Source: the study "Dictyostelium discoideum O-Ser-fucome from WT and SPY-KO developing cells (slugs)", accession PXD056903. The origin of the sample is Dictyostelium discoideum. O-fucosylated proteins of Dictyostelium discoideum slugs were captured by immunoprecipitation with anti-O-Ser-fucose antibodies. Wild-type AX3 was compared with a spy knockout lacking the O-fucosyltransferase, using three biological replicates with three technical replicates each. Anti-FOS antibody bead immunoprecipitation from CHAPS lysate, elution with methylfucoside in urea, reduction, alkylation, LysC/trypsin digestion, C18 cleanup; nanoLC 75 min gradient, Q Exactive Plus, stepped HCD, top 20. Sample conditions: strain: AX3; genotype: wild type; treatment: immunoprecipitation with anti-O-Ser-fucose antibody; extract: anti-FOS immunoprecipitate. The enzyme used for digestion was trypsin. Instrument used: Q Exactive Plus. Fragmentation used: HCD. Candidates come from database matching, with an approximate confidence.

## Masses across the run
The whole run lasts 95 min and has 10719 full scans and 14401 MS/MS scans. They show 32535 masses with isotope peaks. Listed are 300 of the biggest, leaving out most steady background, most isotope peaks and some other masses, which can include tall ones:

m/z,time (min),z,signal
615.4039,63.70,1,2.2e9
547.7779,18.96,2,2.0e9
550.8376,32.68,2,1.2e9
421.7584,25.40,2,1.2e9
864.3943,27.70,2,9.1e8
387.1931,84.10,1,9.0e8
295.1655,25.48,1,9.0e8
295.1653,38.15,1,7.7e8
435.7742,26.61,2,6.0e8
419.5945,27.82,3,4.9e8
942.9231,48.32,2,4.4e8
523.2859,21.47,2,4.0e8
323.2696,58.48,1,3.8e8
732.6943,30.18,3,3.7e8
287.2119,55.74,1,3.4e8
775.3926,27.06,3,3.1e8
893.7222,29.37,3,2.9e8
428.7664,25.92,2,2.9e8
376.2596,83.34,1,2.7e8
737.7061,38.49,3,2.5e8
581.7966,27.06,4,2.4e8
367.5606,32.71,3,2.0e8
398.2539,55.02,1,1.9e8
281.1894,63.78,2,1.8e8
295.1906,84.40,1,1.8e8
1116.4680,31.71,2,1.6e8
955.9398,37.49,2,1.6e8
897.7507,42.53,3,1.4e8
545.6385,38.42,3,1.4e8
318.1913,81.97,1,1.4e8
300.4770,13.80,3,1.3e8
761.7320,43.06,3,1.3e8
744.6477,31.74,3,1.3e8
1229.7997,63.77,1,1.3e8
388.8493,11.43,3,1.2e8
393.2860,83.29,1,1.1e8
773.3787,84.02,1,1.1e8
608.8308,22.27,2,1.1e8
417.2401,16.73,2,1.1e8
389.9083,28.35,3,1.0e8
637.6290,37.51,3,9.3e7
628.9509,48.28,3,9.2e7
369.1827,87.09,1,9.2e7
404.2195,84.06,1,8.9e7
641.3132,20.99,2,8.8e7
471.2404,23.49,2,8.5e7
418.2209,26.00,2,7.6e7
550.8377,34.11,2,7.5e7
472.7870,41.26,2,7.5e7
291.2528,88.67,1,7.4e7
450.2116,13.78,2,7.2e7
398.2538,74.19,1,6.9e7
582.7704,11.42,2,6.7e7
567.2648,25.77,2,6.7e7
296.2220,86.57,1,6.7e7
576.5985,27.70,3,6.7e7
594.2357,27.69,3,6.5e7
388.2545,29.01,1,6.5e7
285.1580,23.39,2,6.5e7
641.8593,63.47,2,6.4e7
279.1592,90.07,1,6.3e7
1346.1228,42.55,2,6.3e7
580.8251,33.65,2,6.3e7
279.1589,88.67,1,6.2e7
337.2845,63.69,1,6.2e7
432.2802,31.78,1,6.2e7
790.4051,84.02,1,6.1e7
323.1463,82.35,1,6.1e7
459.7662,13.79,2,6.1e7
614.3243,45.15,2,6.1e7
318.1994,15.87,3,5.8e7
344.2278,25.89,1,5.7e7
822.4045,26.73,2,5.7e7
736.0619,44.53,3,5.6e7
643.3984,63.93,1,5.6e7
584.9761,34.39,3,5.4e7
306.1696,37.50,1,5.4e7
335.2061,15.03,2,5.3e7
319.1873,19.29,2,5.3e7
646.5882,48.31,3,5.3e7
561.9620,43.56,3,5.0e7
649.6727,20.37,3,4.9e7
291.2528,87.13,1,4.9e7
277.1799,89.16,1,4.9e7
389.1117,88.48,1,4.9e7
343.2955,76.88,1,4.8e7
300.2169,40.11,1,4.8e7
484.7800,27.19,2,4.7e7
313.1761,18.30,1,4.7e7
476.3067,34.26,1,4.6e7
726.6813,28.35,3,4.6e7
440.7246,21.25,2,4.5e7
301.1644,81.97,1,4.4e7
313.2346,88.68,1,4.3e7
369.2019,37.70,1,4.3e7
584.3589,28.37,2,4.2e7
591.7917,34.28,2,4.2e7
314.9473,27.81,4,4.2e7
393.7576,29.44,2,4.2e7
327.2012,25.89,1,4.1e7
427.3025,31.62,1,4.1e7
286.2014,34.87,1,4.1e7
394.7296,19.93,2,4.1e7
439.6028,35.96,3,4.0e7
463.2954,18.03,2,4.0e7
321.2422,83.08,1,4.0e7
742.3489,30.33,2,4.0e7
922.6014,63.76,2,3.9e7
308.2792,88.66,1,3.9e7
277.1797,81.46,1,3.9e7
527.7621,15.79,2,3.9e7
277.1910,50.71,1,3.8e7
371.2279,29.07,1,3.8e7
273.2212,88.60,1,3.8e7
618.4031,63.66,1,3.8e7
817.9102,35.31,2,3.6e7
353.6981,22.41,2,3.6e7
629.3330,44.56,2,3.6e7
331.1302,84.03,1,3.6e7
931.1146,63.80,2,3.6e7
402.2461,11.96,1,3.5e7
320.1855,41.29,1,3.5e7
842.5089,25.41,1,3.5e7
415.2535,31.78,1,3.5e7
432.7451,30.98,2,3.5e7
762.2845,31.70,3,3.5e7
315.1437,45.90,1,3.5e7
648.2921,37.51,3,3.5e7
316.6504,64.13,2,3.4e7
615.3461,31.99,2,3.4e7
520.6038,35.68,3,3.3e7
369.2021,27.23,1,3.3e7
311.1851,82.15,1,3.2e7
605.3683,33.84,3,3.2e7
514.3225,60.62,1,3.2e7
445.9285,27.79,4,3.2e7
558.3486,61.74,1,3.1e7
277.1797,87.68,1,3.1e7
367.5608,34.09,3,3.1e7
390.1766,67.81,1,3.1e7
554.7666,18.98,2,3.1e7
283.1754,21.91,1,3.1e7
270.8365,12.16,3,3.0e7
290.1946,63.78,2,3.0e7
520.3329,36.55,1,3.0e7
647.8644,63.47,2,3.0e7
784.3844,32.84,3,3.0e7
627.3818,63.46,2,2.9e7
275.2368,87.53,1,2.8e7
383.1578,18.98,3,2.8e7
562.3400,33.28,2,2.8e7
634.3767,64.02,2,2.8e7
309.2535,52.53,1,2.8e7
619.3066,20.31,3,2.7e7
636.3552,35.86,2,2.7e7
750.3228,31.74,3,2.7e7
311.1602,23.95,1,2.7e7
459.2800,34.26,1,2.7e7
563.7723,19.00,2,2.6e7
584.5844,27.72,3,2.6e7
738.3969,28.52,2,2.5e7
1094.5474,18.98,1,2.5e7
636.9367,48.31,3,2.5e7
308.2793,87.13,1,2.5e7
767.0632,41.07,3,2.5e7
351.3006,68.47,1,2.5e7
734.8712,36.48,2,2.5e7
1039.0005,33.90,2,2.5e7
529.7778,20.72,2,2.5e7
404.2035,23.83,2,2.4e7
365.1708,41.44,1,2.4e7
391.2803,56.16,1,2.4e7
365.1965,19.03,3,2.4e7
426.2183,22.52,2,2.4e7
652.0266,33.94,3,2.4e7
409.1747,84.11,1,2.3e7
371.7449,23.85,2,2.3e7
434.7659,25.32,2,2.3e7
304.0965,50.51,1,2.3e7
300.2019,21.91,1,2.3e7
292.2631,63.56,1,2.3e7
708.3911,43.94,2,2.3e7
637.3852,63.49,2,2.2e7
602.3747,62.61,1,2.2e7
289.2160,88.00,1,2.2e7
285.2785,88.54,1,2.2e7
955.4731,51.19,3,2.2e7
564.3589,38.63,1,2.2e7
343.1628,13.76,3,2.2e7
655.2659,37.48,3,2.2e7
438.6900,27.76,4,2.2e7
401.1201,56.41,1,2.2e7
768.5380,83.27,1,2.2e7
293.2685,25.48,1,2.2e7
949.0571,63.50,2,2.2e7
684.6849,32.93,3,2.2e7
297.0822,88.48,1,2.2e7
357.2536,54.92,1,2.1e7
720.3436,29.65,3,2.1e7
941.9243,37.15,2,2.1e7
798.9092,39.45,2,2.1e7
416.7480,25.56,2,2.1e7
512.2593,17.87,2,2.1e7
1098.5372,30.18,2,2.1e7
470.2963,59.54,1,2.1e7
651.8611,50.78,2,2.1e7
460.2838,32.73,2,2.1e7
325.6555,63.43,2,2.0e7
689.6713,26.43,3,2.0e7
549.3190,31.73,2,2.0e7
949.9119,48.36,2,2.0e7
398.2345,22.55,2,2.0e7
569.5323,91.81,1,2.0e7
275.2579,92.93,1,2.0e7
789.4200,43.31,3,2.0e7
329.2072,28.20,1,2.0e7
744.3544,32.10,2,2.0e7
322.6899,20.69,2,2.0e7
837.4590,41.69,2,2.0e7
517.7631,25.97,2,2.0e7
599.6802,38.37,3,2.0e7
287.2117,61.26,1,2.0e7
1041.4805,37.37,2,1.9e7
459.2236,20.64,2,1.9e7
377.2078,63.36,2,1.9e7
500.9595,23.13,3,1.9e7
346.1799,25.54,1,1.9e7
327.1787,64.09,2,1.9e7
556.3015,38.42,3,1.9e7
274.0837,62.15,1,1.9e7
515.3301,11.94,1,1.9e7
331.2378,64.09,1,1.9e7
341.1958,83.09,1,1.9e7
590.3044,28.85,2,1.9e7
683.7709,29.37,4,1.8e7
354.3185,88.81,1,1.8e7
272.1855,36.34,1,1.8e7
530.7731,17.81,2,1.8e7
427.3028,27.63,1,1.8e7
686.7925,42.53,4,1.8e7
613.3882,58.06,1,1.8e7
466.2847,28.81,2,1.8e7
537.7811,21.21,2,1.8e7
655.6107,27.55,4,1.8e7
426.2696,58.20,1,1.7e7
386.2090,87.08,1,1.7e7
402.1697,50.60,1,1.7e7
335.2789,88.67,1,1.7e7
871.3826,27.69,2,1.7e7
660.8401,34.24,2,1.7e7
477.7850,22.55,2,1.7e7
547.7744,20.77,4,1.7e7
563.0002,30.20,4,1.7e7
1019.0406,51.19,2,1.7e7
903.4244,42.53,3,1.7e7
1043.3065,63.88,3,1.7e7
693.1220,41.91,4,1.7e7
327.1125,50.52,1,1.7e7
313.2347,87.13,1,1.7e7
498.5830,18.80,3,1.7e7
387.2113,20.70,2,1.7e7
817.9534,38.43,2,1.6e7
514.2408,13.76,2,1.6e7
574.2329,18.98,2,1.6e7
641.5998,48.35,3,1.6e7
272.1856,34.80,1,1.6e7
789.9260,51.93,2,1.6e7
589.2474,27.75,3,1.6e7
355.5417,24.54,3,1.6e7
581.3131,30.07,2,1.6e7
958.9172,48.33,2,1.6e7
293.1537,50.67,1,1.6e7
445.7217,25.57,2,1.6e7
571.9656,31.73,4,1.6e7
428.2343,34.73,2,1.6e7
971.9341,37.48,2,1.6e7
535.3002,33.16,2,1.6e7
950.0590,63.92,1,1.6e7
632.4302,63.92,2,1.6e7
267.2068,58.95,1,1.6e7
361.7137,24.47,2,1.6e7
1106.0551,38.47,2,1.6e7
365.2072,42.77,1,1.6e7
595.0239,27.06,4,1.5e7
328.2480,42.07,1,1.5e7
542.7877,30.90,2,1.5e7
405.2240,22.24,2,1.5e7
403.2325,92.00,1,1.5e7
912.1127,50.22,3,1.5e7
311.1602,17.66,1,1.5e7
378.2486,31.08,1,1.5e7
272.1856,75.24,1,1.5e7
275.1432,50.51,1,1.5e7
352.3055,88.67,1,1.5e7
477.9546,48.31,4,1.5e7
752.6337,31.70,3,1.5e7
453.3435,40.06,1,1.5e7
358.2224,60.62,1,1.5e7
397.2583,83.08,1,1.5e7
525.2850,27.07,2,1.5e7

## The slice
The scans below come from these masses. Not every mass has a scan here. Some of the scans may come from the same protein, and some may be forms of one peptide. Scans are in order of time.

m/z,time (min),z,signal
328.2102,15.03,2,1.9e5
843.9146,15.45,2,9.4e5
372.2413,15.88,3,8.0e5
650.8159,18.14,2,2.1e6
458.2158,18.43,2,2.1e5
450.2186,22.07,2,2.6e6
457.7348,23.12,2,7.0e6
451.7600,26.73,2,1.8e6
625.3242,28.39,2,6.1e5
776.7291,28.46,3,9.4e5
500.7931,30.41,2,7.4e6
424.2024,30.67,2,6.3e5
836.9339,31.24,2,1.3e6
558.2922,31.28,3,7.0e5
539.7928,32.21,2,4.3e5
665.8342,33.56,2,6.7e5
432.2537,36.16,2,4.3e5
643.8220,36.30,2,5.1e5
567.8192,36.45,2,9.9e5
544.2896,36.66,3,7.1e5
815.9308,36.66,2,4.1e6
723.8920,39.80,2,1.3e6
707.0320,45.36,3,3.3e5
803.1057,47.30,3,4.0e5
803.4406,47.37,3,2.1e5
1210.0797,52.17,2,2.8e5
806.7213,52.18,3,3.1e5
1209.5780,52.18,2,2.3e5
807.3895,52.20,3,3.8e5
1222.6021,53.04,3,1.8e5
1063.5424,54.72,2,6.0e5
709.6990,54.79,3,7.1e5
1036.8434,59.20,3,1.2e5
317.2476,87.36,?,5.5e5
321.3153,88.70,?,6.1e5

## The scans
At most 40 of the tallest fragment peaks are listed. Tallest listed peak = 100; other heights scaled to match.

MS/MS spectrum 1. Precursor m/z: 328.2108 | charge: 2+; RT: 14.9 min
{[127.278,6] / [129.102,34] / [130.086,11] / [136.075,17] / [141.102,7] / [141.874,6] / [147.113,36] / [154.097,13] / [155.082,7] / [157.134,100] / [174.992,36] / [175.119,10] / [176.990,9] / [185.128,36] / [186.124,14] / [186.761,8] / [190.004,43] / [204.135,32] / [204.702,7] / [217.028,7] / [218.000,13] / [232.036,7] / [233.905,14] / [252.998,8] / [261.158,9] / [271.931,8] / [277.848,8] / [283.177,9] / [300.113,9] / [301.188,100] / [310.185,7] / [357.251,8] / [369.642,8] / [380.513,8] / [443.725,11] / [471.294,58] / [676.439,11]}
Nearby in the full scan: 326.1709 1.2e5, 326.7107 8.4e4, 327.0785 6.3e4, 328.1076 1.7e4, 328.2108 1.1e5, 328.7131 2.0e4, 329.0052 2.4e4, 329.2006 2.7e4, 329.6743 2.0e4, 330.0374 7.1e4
Leading candidate: AIVAPGK (probable)
Protein: Fructose-bisphosphate aldolase (fba, Q86A67)
Matched peaks: 129.102 y1-H2O; 130.086 y1-NH3; 147.113 y1; 155.082 PG internal; 157.134 a2; 185.128 b2; 186.124 y2-H2O; 204.135 y2; 283.177 y3-H2O; 301.188 y3; 471.294 y5

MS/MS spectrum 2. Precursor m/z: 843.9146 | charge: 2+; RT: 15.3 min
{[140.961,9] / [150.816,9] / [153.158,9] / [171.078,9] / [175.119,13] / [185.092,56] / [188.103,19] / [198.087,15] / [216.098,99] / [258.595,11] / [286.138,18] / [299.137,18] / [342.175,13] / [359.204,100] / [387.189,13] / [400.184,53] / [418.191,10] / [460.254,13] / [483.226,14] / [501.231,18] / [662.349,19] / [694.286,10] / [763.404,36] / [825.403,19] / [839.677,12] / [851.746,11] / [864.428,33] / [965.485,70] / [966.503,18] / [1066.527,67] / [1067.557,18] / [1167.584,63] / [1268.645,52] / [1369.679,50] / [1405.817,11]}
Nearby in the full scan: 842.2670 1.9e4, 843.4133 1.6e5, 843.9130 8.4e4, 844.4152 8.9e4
Leading candidate: NTTTTTTTTTTTTPSR picked at isotope +1 (secure)
Protein: Ubiquitin-like domain-containing protein (DDB_G0283971, Q54QA5)
Matched peaks: 175.119 y1; 185.092 PS internal; 188.103 a2; 198.087 b2-H2O; 216.098 b2; 286.138 TPS internal; 299.137 b3-H2O; 342.175 y3-NH3; 359.204 y3; 387.189 TTPS internal; 400.184 b4-H2O; 418.191 b4; 460.254 y4; 501.231 b5-H2O; 662.349 y6; 763.404 y7; 864.428 y8; 965.485 y9; 1066.527 y10; 1167.584 y11; 1268.645 y12; 1369.679 y13

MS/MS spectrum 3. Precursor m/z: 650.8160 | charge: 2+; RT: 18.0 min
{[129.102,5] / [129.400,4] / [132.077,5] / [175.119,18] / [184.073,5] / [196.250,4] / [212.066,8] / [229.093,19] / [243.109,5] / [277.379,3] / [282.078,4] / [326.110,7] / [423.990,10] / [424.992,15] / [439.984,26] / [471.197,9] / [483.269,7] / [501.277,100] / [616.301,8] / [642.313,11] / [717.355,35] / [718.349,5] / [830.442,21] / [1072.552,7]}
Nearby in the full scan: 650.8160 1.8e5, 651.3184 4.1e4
Leading candidate: NNNQITDPTQR (secure)
Protein: Ubiquitin-like domain-containing protein (DDB_G0283971, Q54QA5)
Matched peaks: 175.119 y1; 212.066 b2-NH3; 229.093 b2; 243.109 NQ internal; 326.110 b3-NH3; 471.197 b4; 483.269 y4-H2O; 501.277 y4; 616.301 y5; 642.313 parent-NH3++; 717.355 y6; 830.442 y7; 1072.552 y9

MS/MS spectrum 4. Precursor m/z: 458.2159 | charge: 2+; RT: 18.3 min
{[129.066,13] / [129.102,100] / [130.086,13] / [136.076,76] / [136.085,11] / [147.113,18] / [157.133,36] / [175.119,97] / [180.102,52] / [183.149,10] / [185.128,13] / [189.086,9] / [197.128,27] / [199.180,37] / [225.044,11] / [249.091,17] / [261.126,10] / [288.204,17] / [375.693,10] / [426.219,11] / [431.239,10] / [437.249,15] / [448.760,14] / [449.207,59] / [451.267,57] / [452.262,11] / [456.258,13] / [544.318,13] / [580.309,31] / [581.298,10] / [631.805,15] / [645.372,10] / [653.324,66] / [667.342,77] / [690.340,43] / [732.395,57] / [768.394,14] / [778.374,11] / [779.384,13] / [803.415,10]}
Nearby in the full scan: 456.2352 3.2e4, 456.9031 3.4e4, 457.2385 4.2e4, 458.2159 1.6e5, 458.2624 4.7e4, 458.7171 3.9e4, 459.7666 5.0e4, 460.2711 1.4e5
Leading candidate: M[Oxidation]TSEYLR (secure)
Protein: Ubiquitin-like domain-containing protein (DDB_G0283971, Q54QA5)
Matched peaks: 136.076 imm Y; 175.119 y1; 249.091 b2; 288.204 y2; 375.693 y6-H2O++; 426.219 parent-CH4SO++; 449.207 parent-H2O++; 451.267 y3; 580.309 y4; 667.342 y5; 768.394 y6

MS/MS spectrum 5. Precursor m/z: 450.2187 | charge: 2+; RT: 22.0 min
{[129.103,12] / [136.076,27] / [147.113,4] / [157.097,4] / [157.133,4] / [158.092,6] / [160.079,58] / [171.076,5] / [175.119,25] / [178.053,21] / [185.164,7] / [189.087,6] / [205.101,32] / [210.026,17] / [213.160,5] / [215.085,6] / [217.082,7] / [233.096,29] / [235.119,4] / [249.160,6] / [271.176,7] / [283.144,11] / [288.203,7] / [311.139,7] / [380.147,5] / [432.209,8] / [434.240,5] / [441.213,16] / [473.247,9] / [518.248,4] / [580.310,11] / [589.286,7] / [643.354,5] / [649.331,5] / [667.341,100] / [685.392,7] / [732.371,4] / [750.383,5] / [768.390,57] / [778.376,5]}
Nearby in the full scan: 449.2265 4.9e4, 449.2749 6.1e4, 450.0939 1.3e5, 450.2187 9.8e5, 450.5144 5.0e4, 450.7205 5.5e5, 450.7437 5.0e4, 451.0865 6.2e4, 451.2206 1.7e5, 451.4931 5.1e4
Compared with scan 4, the neutral mass is about 15.99 Da lighter. Recurring here: that scan's y1, y2, y4, y5 and y6. Moved by the same mass: scan 4's b2 to 233.096.
Leading candidate: MTSEYLR (secure)
Protein: Ubiquitin-like domain-containing protein (DDB_G0283971, Q54QA5)
Matched peaks: 136.076 imm Y; 158.092 y1-NH3; 171.076 TS-H2O internal; 175.119 y1; 189.087 TS internal; 205.101 a2; 215.085 b2-H2O; 217.082 SE internal; 233.096 b2; 271.176 y2-NH3; 288.203 y2; 380.147 SEY internal; 434.240 y3-NH3; 441.213 parent-H2O++; 580.310 y4; 649.331 y5-H2O; 667.341 y5; 750.383 y6-H2O; 768.390 y6

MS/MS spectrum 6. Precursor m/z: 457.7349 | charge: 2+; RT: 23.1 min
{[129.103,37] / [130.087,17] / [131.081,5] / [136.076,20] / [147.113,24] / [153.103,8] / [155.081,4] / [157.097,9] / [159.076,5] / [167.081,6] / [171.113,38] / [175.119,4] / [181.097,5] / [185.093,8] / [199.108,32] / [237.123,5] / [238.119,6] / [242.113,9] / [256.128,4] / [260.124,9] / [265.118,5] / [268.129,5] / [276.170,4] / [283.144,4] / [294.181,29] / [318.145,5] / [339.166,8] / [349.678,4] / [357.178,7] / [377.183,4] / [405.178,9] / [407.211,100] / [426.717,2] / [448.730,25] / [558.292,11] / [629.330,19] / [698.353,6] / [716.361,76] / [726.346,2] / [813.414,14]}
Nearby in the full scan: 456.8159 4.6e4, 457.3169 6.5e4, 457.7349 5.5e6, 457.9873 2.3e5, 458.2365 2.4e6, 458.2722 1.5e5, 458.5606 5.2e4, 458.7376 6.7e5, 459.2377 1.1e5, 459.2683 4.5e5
Leading candidate: TPSATYFK (secure)
Protein: Ubiquitin-like domain-containing protein (DDB_G0283971, Q54QA5)
Matched peaks: 129.103 y1-H2O; 130.087 y1-NH3; 131.081 SA-CO internal; 136.076 imm Y; 147.113 y1; 157.097 PS-CO internal; 159.076 SA internal; 167.081 PS-H2O internal; 171.113 a2; 181.097 b2-H2O; 185.093 PS internal; 199.108 b2; 237.123 TY-CO internal; 238.119 PSA-H2O internal; 242.113 SAT-H2O internal; 256.128 PSA internal; 260.124 SAT internal; 265.118 TY internal; 268.129 b3-H2O; 276.170 y2-H2O; 294.181 y2; 339.166 b4-H2O; 349.678 y6-H2O++; 357.178 b4; 407.211 y7++; 448.730 parent-H2O++; 558.292 y4; 629.330 y5; 698.353 y6-H2O; 716.361 y6; 813.414 y7

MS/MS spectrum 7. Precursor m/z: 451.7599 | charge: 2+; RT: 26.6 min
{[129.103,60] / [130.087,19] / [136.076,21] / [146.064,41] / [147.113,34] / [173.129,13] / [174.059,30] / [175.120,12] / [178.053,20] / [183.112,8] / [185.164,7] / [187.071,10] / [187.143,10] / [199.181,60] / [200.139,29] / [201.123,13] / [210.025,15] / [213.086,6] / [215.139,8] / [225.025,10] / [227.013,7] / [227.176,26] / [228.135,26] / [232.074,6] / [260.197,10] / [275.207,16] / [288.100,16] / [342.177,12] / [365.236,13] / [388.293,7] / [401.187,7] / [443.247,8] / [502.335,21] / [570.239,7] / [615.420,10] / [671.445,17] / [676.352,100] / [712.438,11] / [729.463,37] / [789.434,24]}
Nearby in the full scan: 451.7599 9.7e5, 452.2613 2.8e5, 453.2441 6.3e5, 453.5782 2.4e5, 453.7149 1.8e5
Leading candidate: [Acetyl]-MNINIKK (secure)
Protein: Ubiquitin-like domain-containing protein (DDB_G0283971, Q54QA5)
Matched peaks: 129.103 y1-H2O; 130.087 y1-NH3; 146.064 a1; 147.113 y1; 174.059 b1; 275.207 y2; 288.100 b2; 342.177 NIN internal; 365.236 y6++; 388.293 y3; 401.187 b3; 443.247 parent-NH3++; 502.335 y4; 615.420 y5; 712.438 y6-NH3; 729.463 y6

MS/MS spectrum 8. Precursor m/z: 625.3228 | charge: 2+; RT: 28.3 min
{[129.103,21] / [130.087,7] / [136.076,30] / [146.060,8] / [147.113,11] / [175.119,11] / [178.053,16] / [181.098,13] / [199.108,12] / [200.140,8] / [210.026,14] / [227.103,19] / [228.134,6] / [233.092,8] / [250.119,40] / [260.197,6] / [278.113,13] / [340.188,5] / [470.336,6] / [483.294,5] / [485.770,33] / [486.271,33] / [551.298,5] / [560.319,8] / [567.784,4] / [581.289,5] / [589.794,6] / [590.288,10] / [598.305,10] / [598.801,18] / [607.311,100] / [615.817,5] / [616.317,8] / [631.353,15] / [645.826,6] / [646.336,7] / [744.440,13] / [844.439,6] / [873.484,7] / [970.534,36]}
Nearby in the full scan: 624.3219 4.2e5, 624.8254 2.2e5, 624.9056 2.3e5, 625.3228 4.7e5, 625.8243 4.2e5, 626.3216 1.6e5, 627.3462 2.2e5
Leading candidate: NYPEIASQVAR picked at isotope +2 (secure)
Protein: Ubiquitin-like domain-containing protein (DDB_G0283971, Q54QA5)
Matched peaks: 136.076 imm Y; 175.119 y1; 250.119 a2; 278.113 b2; 340.188 PEI internal; 485.770 y9++; 486.271 y9++ iso1; 560.319 y5; 615.817 parent-NH3++; 616.317 parent-NH3++ iso1; 631.353 y6; 744.440 y7; 873.484 y8; 970.534 y9

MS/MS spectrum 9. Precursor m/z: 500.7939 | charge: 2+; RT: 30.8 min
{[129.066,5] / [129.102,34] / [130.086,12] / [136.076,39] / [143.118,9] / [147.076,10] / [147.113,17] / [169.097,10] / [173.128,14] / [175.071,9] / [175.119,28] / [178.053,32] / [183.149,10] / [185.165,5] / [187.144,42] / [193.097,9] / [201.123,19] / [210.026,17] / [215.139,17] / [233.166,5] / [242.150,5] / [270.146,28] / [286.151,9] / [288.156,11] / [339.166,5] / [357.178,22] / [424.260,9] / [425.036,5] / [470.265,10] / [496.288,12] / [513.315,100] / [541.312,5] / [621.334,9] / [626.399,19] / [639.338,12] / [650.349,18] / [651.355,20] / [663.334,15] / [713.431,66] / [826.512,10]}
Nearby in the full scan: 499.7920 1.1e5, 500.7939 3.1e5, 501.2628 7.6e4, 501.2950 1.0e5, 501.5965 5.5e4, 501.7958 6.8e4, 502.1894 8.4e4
Leading candidate: SSISIPLQR (secure)
Protein: Ubiquitin-like domain-containing protein (DDB_G0283971, Q54QA5)
Matched peaks: 147.076 a2; 173.128 SI-CO internal; 175.071 b2; 175.119 y1; 201.123 SI internal; 242.150 LQ internal; 270.146 b3-H2O; 286.151 y2-NH3; 288.156 b3; 357.178 b4-H2O; 470.265 b5-H2O; 496.288 y4-NH3; 513.315 y4; 626.399 y5; 713.431 y6; 826.512 y7

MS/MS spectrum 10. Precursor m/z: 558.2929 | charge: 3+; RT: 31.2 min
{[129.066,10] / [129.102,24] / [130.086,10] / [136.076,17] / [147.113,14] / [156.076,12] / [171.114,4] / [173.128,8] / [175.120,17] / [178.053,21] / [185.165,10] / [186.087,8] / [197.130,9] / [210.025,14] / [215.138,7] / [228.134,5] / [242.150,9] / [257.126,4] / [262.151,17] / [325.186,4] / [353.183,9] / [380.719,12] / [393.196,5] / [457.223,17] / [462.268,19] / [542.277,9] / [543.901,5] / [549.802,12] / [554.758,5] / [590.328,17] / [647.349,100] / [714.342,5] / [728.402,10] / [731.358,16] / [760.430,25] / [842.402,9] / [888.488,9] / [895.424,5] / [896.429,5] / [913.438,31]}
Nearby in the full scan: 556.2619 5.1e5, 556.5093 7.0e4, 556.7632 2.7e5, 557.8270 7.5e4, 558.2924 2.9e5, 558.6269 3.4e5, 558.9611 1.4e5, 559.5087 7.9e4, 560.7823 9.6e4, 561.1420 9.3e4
Leading candidate: QQIQTDAGALGQSLSR (secure)
Protein: Ubiquitin-like domain-containing protein (DDB_G0283971, Q54QA5)
Matched peaks: 129.066 AG internal; 171.114 LG internal; 175.120 y1; 186.087 GQ internal; 242.150 QI internal; 257.126 b2; 262.151 y2; 353.183 b3-NH3; 380.719 y7++; 462.268 y4; 590.328 y5; 647.349 y6; 714.342 b6; 760.430 y7; 842.402 b8; 888.488 y9; 895.424 b9-H2O; 896.429 b9-H2O iso1; 913.438 b9

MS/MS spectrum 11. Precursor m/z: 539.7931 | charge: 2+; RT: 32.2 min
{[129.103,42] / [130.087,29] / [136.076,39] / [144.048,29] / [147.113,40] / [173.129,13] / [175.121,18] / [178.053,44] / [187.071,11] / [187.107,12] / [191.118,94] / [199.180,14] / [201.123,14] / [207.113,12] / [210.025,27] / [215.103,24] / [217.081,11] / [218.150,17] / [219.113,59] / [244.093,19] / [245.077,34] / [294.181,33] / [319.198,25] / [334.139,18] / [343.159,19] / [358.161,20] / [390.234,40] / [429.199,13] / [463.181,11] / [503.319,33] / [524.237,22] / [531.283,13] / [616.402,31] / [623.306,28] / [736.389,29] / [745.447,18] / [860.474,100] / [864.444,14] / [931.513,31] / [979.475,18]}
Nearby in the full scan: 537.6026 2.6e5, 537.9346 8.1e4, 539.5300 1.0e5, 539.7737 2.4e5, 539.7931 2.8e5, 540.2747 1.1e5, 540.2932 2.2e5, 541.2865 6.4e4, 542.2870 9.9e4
Leading candidate: FADELIATAK (secure)
Protein: Fructose-bisphosphate aldolase (fba, Q86A67)
Matched peaks: 129.103 y1-H2O; 130.087 y1-NH3; 147.113 y1; 187.071 AD internal; 191.118 a2; 201.123 y2-NH3; 217.081 DE-CO internal; 218.150 y2; 219.113 b2; 245.077 DE internal; 319.198 y3; 334.139 b3; 358.161 DEL internal; 390.234 y4; 429.199 ADEL internal; 463.181 b4; 503.319 y5; 531.283 parent-NH3++; 616.402 y6; 745.447 y7; 860.474 y8; 931.513 y9

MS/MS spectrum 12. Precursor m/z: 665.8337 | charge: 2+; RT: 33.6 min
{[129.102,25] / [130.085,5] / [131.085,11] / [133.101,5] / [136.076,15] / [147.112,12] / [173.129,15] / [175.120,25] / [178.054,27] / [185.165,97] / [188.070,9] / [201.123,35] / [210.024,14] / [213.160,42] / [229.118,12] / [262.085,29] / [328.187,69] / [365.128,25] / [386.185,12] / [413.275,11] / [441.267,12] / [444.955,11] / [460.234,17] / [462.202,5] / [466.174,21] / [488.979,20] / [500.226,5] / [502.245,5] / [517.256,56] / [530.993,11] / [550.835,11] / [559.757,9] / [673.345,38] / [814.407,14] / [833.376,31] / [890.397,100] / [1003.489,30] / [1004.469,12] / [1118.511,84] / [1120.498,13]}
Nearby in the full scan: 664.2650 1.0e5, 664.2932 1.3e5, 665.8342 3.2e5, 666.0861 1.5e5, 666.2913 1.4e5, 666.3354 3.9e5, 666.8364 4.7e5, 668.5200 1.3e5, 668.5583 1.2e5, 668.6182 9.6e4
Leading candidate: VIDIGC[Carbamidomethyl]GVGGPMR (secure)
Protein: Probable cycloartenol-C-24-methyltransferase 1 (smt1, Q54I98)
Matched peaks: 175.120 y1; 185.165 a2; 201.123 ID-CO internal; 213.160 b2; 229.118 ID internal; 328.187 b3; 386.185 y3-NH3; 413.275 a4; 441.267 b4; 460.234 y4; 500.226 y5-NH3; 502.245 y10++; 517.256 y5; 559.757 y11++; 673.345 y7; 814.407 b8; 833.376 y8; 890.397 y9; 1003.489 y10; 1118.511 y11

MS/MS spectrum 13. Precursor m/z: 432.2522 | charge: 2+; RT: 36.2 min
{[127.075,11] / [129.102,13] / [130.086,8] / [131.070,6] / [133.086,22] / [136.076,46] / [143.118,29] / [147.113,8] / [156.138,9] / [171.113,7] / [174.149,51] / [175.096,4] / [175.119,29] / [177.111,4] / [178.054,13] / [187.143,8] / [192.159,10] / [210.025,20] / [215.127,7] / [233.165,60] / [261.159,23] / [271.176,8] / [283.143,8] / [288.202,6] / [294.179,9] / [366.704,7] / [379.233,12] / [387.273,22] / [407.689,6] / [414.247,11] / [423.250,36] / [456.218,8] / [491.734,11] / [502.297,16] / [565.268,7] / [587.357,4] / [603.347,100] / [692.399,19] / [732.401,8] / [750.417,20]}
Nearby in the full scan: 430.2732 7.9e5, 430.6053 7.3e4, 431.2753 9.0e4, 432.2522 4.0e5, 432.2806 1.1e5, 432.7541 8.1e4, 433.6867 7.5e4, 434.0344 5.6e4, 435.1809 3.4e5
Leading candidate: LFTDVLR (secure)
Protein: Fructose-bisphosphate aldolase (fba, Q86A67)
Matched peaks: 175.119 y1; 233.165 a2; 261.159 b2; 271.176 y2-NH3; 288.202 y2; 366.704 y6-H2O++; 387.273 y3; 423.250 parent-H2O++; 502.297 y4; 603.347 y5; 732.401 y6-H2O; 750.417 y6

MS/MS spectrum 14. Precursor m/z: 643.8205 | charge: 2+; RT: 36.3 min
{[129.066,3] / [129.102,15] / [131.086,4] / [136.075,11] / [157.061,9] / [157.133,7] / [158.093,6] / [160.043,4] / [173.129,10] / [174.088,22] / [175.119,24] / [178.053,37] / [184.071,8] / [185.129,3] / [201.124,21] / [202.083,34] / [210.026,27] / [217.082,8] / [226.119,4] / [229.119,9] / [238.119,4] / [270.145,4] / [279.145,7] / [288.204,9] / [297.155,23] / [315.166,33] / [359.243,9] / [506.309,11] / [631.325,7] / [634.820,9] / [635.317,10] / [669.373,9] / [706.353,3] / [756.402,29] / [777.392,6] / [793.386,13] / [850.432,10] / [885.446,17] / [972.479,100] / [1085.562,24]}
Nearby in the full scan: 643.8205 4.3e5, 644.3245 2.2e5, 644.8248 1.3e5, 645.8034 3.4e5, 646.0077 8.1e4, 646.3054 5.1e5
Leading candidate: NSISESYFAIR (secure)
Protein: Uncharacterized protein (DDB_G0291760, Q54E80)
Matched peaks: 136.075 imm Y; 157.133 AI-CO internal; 158.093 y1-NH3; 173.129 SI-CO internal; 174.088 a2; 175.119 y1; 184.071 b2-H2O; 185.129 AI internal; 201.124 SI internal; 202.083 b2; 217.082 SE internal; 288.204 y2; 297.155 b3-H2O; 315.166 b3; 359.243 y3; 506.309 y4; 634.820 parent-H2O++; 635.317 parent-H2O++ iso1; 669.373 y5; 756.402 y6; 885.446 y7; 972.479 y8; 1085.562 y9

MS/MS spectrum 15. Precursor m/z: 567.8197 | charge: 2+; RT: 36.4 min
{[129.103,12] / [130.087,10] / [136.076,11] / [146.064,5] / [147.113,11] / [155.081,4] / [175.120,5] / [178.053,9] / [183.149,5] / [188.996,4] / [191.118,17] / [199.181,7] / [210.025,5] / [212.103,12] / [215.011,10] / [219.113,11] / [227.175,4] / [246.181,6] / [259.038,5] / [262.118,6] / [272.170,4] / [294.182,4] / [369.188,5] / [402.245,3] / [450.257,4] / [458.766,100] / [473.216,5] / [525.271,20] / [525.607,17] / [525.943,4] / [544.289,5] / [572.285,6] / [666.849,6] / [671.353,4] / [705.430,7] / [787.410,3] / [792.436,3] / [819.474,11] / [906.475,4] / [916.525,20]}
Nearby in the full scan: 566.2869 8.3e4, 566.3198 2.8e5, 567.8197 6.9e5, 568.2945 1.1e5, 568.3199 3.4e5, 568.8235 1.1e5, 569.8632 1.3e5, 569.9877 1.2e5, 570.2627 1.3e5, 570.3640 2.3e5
Leading candidate: FAPNFNVVVK (secure)
Protein: Uncharacterized protein (DDB_G0291760, Q54E80)
Matched peaks: 129.103 y1-H2O; 130.087 y1-NH3; 147.113 y1; 191.118 a2; 212.103 PN internal; 219.113 b2; 246.181 y2; 262.118 NF internal; 450.257 y8-NH3++; 458.766 y8++; 473.216 PNFN internal; 572.285 PNFNV internal; 671.353 PNFNVV internal; 705.430 y6; 819.474 y7; 916.525 y8

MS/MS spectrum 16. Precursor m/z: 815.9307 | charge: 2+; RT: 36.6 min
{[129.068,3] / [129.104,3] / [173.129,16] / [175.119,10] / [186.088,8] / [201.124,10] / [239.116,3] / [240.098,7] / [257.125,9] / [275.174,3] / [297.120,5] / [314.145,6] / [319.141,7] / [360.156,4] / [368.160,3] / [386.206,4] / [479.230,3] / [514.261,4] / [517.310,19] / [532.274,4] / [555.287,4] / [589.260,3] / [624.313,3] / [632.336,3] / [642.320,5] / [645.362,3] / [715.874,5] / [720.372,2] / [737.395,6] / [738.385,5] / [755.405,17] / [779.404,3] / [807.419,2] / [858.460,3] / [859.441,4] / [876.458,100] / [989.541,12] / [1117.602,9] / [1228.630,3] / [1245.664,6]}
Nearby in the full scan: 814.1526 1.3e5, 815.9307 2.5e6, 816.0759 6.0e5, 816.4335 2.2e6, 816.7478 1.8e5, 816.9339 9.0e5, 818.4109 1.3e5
Leading candidate: SIGQQQIPFDTQIR (secure)
Protein: Ubiquitin-like domain-containing protein (DDB_G0283971, Q54QA5)
Matched peaks: 173.129 a2; 175.119 y1; 186.088 GQ internal; 201.124 b2; 257.125 QQ internal; 314.145 GQQ internal; 360.156 PFD internal; 386.206 b4; 514.261 b5; 517.310 y4; 589.260 PFDTQ internal; 624.313 b6-H2O; 632.336 y5; 642.320 b6; 715.874 y12++; 737.395 b7-H2O; 738.385 b7-NH3; 755.405 b7; 779.404 y6; 807.419 parent-NH3++; 876.458 y7; 989.541 y8; 1117.602 y9; 1228.630 y10-NH3; 1245.664 y10

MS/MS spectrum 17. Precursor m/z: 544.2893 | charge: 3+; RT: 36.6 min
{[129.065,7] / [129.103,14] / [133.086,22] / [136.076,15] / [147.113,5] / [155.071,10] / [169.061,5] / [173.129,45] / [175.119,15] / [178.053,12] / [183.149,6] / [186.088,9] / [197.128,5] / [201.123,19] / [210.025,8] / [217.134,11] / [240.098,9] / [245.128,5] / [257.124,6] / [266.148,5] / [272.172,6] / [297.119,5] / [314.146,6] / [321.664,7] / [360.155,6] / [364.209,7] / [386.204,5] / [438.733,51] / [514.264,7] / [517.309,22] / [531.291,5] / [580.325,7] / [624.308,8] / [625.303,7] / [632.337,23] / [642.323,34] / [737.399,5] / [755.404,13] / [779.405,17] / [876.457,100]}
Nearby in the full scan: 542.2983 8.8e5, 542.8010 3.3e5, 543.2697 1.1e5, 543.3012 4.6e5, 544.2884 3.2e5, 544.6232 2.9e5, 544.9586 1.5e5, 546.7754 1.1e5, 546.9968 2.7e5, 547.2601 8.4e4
Same neutral mass as scan 16, at another charge and at about the same time. Recurring here: that scan's b5, b6, b7, y1, y4, y5, y6 and y7.
Leading candidate: SIGQQQIPFDTQIR (secure)
Protein: Ubiquitin-like domain-containing protein (DDB_G0283971, Q54QA5)
Matched peaks: 173.129 a2; 175.119 y1; 186.088 GQ internal; 201.123 b2; 217.134 PF-CO internal; 245.128 PF internal; 257.124 QQ internal; 314.146 GQQ internal; 360.155 PFD internal; 386.204 b4; 438.733 y7++; 514.264 b5; 517.309 y4; 624.308 b6-H2O; 632.337 y5; 642.323 b6; 737.399 b7-H2O; 755.404 b7; 779.405 y6; 876.457 y7

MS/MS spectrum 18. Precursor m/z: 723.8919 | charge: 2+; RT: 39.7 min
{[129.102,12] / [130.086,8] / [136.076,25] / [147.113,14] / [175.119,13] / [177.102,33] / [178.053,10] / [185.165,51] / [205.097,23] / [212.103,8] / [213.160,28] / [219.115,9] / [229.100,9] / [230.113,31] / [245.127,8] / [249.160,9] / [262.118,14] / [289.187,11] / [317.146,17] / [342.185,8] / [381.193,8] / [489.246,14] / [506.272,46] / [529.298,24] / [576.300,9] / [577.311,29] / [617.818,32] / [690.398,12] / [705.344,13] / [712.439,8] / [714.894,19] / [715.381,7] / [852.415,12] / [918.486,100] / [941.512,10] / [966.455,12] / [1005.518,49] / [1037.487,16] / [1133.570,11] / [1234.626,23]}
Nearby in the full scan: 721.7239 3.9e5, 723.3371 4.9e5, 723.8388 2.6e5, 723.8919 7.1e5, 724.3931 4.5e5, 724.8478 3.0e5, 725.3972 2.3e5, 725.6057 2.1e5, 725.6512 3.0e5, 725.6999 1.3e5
Leading candidate: VITQSPMLAPFSR (secure)
Protein: Ubiquitin-like domain-containing protein (DDB_G0283971, Q54QA5)
Matched peaks: 175.119 y1; 185.165 a2; 212.103 TQ-H2O internal; 213.160 b2; 229.100 PM internal; 230.113 TQ internal; 245.127 y2-NH3; 317.146 TQS internal; 342.185 PML internal; 489.246 y4-NH3; 506.272 y4; 529.298 b5; 577.311 y5; 617.818 y11++; 690.398 y6; 714.894 parent-H2O++; 715.381 parent-NH3++; 918.486 y8; 941.512 b9; 1005.518 y9; 1133.570 y10; 1234.626 y11

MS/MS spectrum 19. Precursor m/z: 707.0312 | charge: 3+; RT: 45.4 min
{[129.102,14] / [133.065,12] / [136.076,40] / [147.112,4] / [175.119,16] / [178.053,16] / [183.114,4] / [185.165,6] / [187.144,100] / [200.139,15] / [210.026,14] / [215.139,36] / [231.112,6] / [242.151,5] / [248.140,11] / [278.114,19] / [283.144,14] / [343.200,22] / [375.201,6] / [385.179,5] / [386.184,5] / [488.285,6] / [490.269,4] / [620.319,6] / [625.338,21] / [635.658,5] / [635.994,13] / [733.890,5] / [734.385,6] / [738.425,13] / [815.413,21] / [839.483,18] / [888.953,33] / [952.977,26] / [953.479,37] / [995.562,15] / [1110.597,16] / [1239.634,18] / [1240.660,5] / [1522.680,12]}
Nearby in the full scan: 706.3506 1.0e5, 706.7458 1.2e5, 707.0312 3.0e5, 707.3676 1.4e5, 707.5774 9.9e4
Leading candidate: TLQFYNIEDGVTLHLAER (secure)
Protein: Ubiquitin-like domain-containing protein (DDB_G0283971, Q54QA5)
Matched peaks: 136.076 imm Y; 175.119 y1; 187.144 a2; 215.139 b2; 242.151 LQ internal; 278.114 YN internal; 343.200 b3; 375.201 y3; 488.285 y4; 490.269 b4; 620.319 y11++; 625.338 y5; 635.658 y16+++; 733.890 y13++; 734.385 y13++ iso1; 738.425 y6; 815.413 y14++; 839.483 y7; 888.953 y15++; 952.977 y16++; 953.479 y16++ iso1; 995.562 y9; 1110.597 y10; 1239.634 y11

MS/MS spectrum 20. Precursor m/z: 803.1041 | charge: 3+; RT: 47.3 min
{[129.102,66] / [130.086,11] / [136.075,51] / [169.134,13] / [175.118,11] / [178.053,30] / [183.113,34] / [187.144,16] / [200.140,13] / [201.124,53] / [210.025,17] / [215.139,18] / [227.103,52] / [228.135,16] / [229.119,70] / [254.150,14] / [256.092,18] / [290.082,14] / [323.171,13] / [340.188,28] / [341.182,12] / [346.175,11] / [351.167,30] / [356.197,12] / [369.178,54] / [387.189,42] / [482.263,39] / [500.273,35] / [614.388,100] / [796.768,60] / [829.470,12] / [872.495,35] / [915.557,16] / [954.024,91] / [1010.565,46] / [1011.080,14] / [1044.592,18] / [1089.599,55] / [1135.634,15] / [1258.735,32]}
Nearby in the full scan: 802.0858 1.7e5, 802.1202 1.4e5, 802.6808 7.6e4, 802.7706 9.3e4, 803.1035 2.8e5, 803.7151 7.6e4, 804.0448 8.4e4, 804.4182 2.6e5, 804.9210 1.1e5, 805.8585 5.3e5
Leading candidate: LDGTIYSIEGVTLETTVPELKK picked at isotope +1 (probable)
Protein: Ubiquitin-like domain-containing protein (DDB_G0283971, Q54QA5)
Matched peaks: 129.102 y1-H2O; 130.086 y1-NH3; 136.075 imm Y; 187.144 TI-CO internal; 201.124 a2; 215.139 TI internal; 227.103 PE internal; 229.119 b2; 340.188 PEL internal; 369.178 b4-H2O; 387.189 b4; 482.263 b5-H2O; 500.273 b5; 614.388 y5; 796.768 parent-H2O+++; 872.495 y16++; 915.557 y8; 954.024 y17++; 1010.565 y18++; 1044.592 y9; 1089.599 y20++; 1258.735 y11

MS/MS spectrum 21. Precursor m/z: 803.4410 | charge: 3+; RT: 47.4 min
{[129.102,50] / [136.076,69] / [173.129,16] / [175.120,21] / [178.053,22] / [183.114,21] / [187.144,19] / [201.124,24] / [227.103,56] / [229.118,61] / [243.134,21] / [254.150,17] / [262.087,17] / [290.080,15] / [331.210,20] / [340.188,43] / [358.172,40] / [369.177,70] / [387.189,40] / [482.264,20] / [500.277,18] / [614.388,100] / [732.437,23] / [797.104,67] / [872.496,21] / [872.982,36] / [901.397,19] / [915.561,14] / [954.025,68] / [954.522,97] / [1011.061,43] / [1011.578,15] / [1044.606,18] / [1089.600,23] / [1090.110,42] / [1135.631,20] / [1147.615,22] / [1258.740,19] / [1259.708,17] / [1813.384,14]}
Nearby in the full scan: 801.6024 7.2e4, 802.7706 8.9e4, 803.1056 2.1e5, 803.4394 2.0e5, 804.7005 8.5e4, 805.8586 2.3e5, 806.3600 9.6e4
Leading candidate: LDGTIYSIEGVTLETTVPELKK picked at isotope +2 (probable)
Protein: Ubiquitin-like domain-containing protein (DDB_G0283971, Q54QA5)
Matched peaks: 129.102 y1-H2O; 136.076 imm Y; 201.124 a2; 227.103 PE internal; 229.118 b2; 243.134 IE internal; 340.188 PEL internal; 369.177 b4-H2O; 387.189 b4; 482.264 b5-H2O; 500.277 b5; 614.388 y5; 797.104 parent-NH3+++; 872.496 y16++; 915.561 y8; 954.025 y17++; 954.522 y17++ iso1; 1044.606 y9; 1089.600 y20++; 1090.110 y20++ iso1; 1258.740 y11

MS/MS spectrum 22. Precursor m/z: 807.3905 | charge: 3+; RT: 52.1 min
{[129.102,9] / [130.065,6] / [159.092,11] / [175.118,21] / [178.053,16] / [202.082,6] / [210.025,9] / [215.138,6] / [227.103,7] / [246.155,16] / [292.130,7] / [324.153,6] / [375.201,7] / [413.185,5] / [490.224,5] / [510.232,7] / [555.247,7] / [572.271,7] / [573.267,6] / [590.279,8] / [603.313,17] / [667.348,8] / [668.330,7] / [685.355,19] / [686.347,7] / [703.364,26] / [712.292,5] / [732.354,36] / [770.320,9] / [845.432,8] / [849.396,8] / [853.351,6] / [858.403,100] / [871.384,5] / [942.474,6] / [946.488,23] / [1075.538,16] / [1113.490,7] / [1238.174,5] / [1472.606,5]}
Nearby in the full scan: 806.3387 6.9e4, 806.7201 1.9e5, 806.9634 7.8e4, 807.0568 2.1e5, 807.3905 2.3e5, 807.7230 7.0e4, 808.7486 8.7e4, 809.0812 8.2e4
Leading candidate: STSSNIIPPEWMETIEIDEAR picked at isotope +2 (secure)
Protein: Ubiquitin-like domain-containing protein (DDB_G0283971, Q54QA5)
Matched peaks: 159.092 imm W; 175.118 y1; 202.082 SN internal; 215.138 TI internal; 227.103 PE internal; 246.155 y2; 324.153 PPE internal; 375.201 y3; 413.185 PEW internal; 490.224 y4; 510.232 PPEW internal; 572.271 b6-H2O; 590.279 b6; 603.313 y5; 685.355 b7-H2O; 686.347 b7-NH3; 703.364 b7; 732.354 y6; 770.320 PPEWME internal; 845.432 y7; 849.396 y14-H2O++; 858.403 y14++; 946.488 y8; 1075.538 y9

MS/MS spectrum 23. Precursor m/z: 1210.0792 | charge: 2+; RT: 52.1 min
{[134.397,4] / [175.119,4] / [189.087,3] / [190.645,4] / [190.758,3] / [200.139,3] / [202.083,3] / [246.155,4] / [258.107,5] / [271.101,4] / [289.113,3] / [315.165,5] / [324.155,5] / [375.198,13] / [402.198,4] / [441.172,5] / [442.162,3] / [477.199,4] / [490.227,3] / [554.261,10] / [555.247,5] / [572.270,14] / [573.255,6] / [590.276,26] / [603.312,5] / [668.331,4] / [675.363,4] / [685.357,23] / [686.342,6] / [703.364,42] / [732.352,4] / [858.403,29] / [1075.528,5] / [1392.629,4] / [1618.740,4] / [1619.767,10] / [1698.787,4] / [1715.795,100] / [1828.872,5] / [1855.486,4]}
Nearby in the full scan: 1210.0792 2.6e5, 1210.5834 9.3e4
Leading candidate: STSSNIIPPEWMETIEIDEAR picked at isotope +1 (secure)
Protein: Ubiquitin-like domain-containing protein (DDB_G0283971, Q54QA5)
Matched peaks: 175.119 y1; 189.087 b2; 202.083 SN internal; 246.155 y2; 258.107 b3-H2O; 271.101 SSN-H2O internal; 289.113 SSN internal; 315.165 SNI internal; 324.155 PPE internal; 375.198 y3; 402.198 SSNI internal; 477.199 b5; 490.227 y4; 572.270 b6-H2O; 573.255 b6-NH3; 590.276 b6; 603.312 y5; 675.363 a7; 685.357 b7-H2O; 686.342 b7-NH3; 703.364 b7; 732.352 y6; 858.403 y14++; 1075.528 y9; 1618.740 y13; 1698.787 y14-NH3; 1715.795 y14; 1828.872 y15

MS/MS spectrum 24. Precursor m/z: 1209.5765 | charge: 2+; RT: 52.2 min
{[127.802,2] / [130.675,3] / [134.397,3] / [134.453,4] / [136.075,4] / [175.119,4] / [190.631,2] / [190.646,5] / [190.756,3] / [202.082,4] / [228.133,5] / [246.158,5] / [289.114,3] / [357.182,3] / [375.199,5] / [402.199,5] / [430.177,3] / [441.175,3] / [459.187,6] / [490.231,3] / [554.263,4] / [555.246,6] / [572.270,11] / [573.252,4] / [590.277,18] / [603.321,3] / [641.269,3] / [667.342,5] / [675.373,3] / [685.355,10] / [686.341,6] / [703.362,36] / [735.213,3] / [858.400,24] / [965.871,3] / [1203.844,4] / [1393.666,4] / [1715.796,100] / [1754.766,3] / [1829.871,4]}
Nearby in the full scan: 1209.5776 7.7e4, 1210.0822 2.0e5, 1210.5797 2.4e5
Leading candidate: STSSNIIPPEWMETIEIDEAR (probable)
Protein: Ubiquitin-like domain-containing protein (DDB_G0283971, Q54QA5)
Matched peaks: 175.119 y1; 202.082 SN internal; 228.133 NI internal; 246.158 y2; 289.114 SSN internal; 375.199 y3; 402.199 SSNI internal; 459.187 b5-H2O; 490.231 y4; 572.270 b6-H2O; 573.252 b6-NH3; 590.277 b6; 685.355 b7-H2O; 686.341 b7-NH3; 703.362 b7; 858.400 y14++; 1715.796 y14

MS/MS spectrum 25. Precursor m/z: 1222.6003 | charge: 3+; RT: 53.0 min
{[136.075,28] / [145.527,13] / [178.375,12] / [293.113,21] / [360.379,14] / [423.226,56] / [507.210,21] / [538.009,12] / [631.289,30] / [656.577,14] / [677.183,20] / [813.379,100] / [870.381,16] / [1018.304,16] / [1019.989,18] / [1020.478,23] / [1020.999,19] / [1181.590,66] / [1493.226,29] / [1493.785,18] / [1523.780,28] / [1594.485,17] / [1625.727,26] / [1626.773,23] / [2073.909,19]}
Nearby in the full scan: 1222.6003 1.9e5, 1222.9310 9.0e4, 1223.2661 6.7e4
Leading candidate: DVYESSPPLDSLPLINVSLPEQQQQQQNNNNR picked at isotope +1 (uncertain)
Protein: Ubiquitin-like domain-containing protein (DDB_G0283971, Q54QA5), if the peptide is right
Matched peaks: 136.075 imm Y; 293.113 YE internal; 423.226 PPLD internal; 507.210 b4; 631.289 y5; 813.379 y13++; 870.381 y7-NH3; 1019.989 y17++; 1181.590 y20++; 1625.727 y13

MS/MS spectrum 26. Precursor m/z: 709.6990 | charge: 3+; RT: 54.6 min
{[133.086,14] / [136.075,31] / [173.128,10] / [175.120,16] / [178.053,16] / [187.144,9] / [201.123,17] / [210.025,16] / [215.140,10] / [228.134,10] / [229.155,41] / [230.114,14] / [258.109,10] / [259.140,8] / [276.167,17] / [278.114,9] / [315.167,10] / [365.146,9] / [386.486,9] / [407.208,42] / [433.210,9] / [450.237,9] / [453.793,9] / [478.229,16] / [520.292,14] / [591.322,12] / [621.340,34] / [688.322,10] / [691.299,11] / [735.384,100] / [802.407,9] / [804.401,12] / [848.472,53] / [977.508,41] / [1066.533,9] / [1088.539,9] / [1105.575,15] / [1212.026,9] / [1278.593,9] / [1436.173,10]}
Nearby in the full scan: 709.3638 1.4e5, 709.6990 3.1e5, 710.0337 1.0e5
Leading candidate: LSNYIDLTTQEINTLMTR picked at isotope +1 (secure)
Protein: Ubiquitin-like domain-containing protein (DDB_G0283971, Q54QA5)
Matched peaks: 136.075 imm Y; 173.128 a2; 175.120 y1; 187.144 LT-CO internal; 201.123 b2; 215.140 LT internal; 228.134 IN internal; 230.114 TQ internal; 258.109 QE internal; 259.140 y2-NH3; 276.167 y2; 278.114 NY internal; 315.167 b3; 365.146 SNY internal; 407.208 y3; 450.237 a4; 478.229 b4; 520.292 y4; 621.340 y5; 735.384 y6; 802.407 b7-NH3; 848.472 y7; 977.508 y8; 1088.539 y9-NH3; 1105.575 y9

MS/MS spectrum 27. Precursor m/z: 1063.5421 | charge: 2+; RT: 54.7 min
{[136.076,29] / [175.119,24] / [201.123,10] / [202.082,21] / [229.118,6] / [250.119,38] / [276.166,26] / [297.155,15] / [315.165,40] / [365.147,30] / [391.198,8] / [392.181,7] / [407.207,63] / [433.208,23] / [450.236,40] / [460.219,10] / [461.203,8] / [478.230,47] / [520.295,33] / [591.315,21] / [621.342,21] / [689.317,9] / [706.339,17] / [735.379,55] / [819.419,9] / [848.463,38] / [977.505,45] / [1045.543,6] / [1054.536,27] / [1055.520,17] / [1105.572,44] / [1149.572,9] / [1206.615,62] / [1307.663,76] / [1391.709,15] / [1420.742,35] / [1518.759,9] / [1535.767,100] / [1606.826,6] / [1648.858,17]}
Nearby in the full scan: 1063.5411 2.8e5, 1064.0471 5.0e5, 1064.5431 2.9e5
Leading candidate: LSNYIDLTTQEINTLMTR (secure)
Protein: Ubiquitin-like domain-containing protein (DDB_G0283971, Q54QA5)
Matched peaks: 136.076 imm Y; 175.119 y1; 201.123 b2; 202.082 SN internal; 229.118 ID internal; 276.166 y2; 297.155 b3-H2O; 315.165 b3; 365.147 SNY internal; 391.198 NYI internal; 392.181 YID internal; 407.207 y3; 450.236 a4; 460.219 b4-H2O; 461.203 b4-NH3; 478.230 b4; 520.295 y4; 591.315 b5; 621.342 y5; 689.317 b6-NH3; 706.339 b6; 735.379 y6; 819.419 b7; 848.463 y7; 977.505 y8; 1054.536 parent-H2O++; 1105.572 y9; 1149.572 b10; 1206.615 y10; 1307.663 y11; 1391.709 b12; 1420.742 y12; 1518.759 y13-NH3; 1535.767 y13; 1648.858 y14

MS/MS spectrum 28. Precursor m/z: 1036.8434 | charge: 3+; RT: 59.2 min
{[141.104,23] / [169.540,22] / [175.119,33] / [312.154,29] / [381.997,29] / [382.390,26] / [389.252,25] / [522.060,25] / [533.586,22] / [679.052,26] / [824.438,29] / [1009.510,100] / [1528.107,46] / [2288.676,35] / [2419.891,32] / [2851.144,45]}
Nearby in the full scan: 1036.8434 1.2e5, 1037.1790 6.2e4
Leading candidate: DTLVQEILSGNSSPDNVDTIANSFSNTIR picked at isotope +1 (uncertain)
Protein: Ubiquitin-like domain-containing protein (DDB_G0283971, Q54QA5), if the peptide is right
Matched peaks: 175.119 y1; 312.154 b3-H2O; 389.252 y3; 824.438 y7; 1009.510 y9

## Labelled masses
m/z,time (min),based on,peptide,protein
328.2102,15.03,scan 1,AIVAPGK,fba
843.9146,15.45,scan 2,NTTTTTTTTTTTTPSR picked at isotope +1,Ubiquitin-like domain-containing protein (Q54QA5)
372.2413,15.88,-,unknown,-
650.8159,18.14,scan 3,NNNQITDPTQR,Ubiquitin-like domain-containing protein (Q54QA5)
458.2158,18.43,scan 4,M[Oxidation]TSEYLR,Ubiquitin-like domain-containing protein (Q54QA5)
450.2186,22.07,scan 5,MTSEYLR,Ubiquitin-like domain-containing protein (Q54QA5)
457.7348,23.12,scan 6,TPSATYFK,Ubiquitin-like domain-containing protein (Q54QA5)
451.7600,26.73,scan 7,[Acetyl]-MNINIKK,Ubiquitin-like domain-containing protein (Q54QA5)
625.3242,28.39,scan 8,NYPEIASQVAR picked at isotope +2,Ubiquitin-like domain-containing protein (Q54QA5)
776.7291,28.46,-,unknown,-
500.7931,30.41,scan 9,SSISIPLQR,Ubiquitin-like domain-containing protein (Q54QA5)
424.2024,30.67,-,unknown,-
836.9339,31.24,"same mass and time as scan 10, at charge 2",QQIQTDAGALGQSLSR,Ubiquitin-like domain-containing protein (Q54QA5)
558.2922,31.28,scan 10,QQIQTDAGALGQSLSR,Ubiquitin-like domain-containing protein (Q54QA5)
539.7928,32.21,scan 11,FADELIATAK,fba
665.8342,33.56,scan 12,VIDIGC[Carbamidomethyl]GVGGPMR,smt1
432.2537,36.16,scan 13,LFTDVLR,fba
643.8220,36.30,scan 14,NSISESYFAIR,Uncharacterized protein (Q54E80)
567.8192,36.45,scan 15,FAPNFNVVVK,Uncharacterized protein (Q54E80)
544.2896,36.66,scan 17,SIGQQQIPFDTQIR,Ubiquitin-like domain-containing protein (Q54QA5)
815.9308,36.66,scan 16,SIGQQQIPFDTQIR,Ubiquitin-like domain-containing protein (Q54QA5)
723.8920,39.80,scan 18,VITQSPMLAPFSR,Ubiquitin-like domain-containing protein (Q54QA5)
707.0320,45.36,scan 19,TLQFYNIEDGVTLHLAER,Ubiquitin-like domain-containing protein (Q54QA5)
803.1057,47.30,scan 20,LDGTIYSIEGVTLETTVPELKK picked at isotope +1,Ubiquitin-like domain-containing protein (Q54QA5)
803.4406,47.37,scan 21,LDGTIYSIEGVTLETTVPELKK picked at isotope +2,Ubiquitin-like domain-containing protein (Q54QA5)
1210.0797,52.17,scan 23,STSSNIIPPEWMETIEIDEAR picked at isotope +1,Ubiquitin-like domain-containing protein (Q54QA5)
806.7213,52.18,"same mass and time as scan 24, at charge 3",STSSNIIPPEWMETIEIDEAR,Ubiquitin-like domain-containing protein (Q54QA5)
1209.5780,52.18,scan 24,STSSNIIPPEWMETIEIDEAR,Ubiquitin-like domain-containing protein (Q54QA5)
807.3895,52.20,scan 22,STSSNIIPPEWMETIEIDEAR picked at isotope +2,Ubiquitin-like domain-containing protein (Q54QA5)
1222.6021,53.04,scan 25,DVYESSPPLDSLPLINVSLPEQQQQQQNNNNR picked at isotope +1 (uncertain),"Ubiquitin-like domain-containing protein (Q54QA5), if the peptide is right"
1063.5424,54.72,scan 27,LSNYIDLTTQEINTLMTR,Ubiquitin-like domain-containing protein (Q54QA5)
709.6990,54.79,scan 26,LSNYIDLTTQEINTLMTR picked at isotope +1,Ubiquitin-like domain-containing protein (Q54QA5)
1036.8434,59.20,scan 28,DTLVQEILSGNSSPDNVDTIANSFSNTIR picked at isotope +1 (uncertain),"Ubiquitin-like domain-containing protein (Q54QA5), if the peptide is right"
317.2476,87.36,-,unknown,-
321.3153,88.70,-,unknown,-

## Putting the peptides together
- Scans 1, 11 and 13: 3 peptides of Fructose-bisphosphate aldolase (fba, Q86A67). These scans cover residues 5-21 and 86-92 of its 357 residues.
- Scans 2, 3, 4, 5, 6, 7, 8, 9, 10, 16, 17, 18, 19, 20, 21, 22, 23, 24, 26 and 27: 14 peptides of Ubiquitin-like domain-containing protein (DDB_G0283971, Q54QA5). These scans cover residues 1-29, 35-43, 56-73, 117-130, 168-185, 195-221, 594-604, 667-686, 719-755 and 763-770 of its 836 residues. Scans 25 and 28 may belong here too.
- Scans 14 and 15: 2 peptides of Uncharacterized protein (DDB_G0291760, Q54E80). These scans cover residues 35-45 and 89-98 of its 288 residues.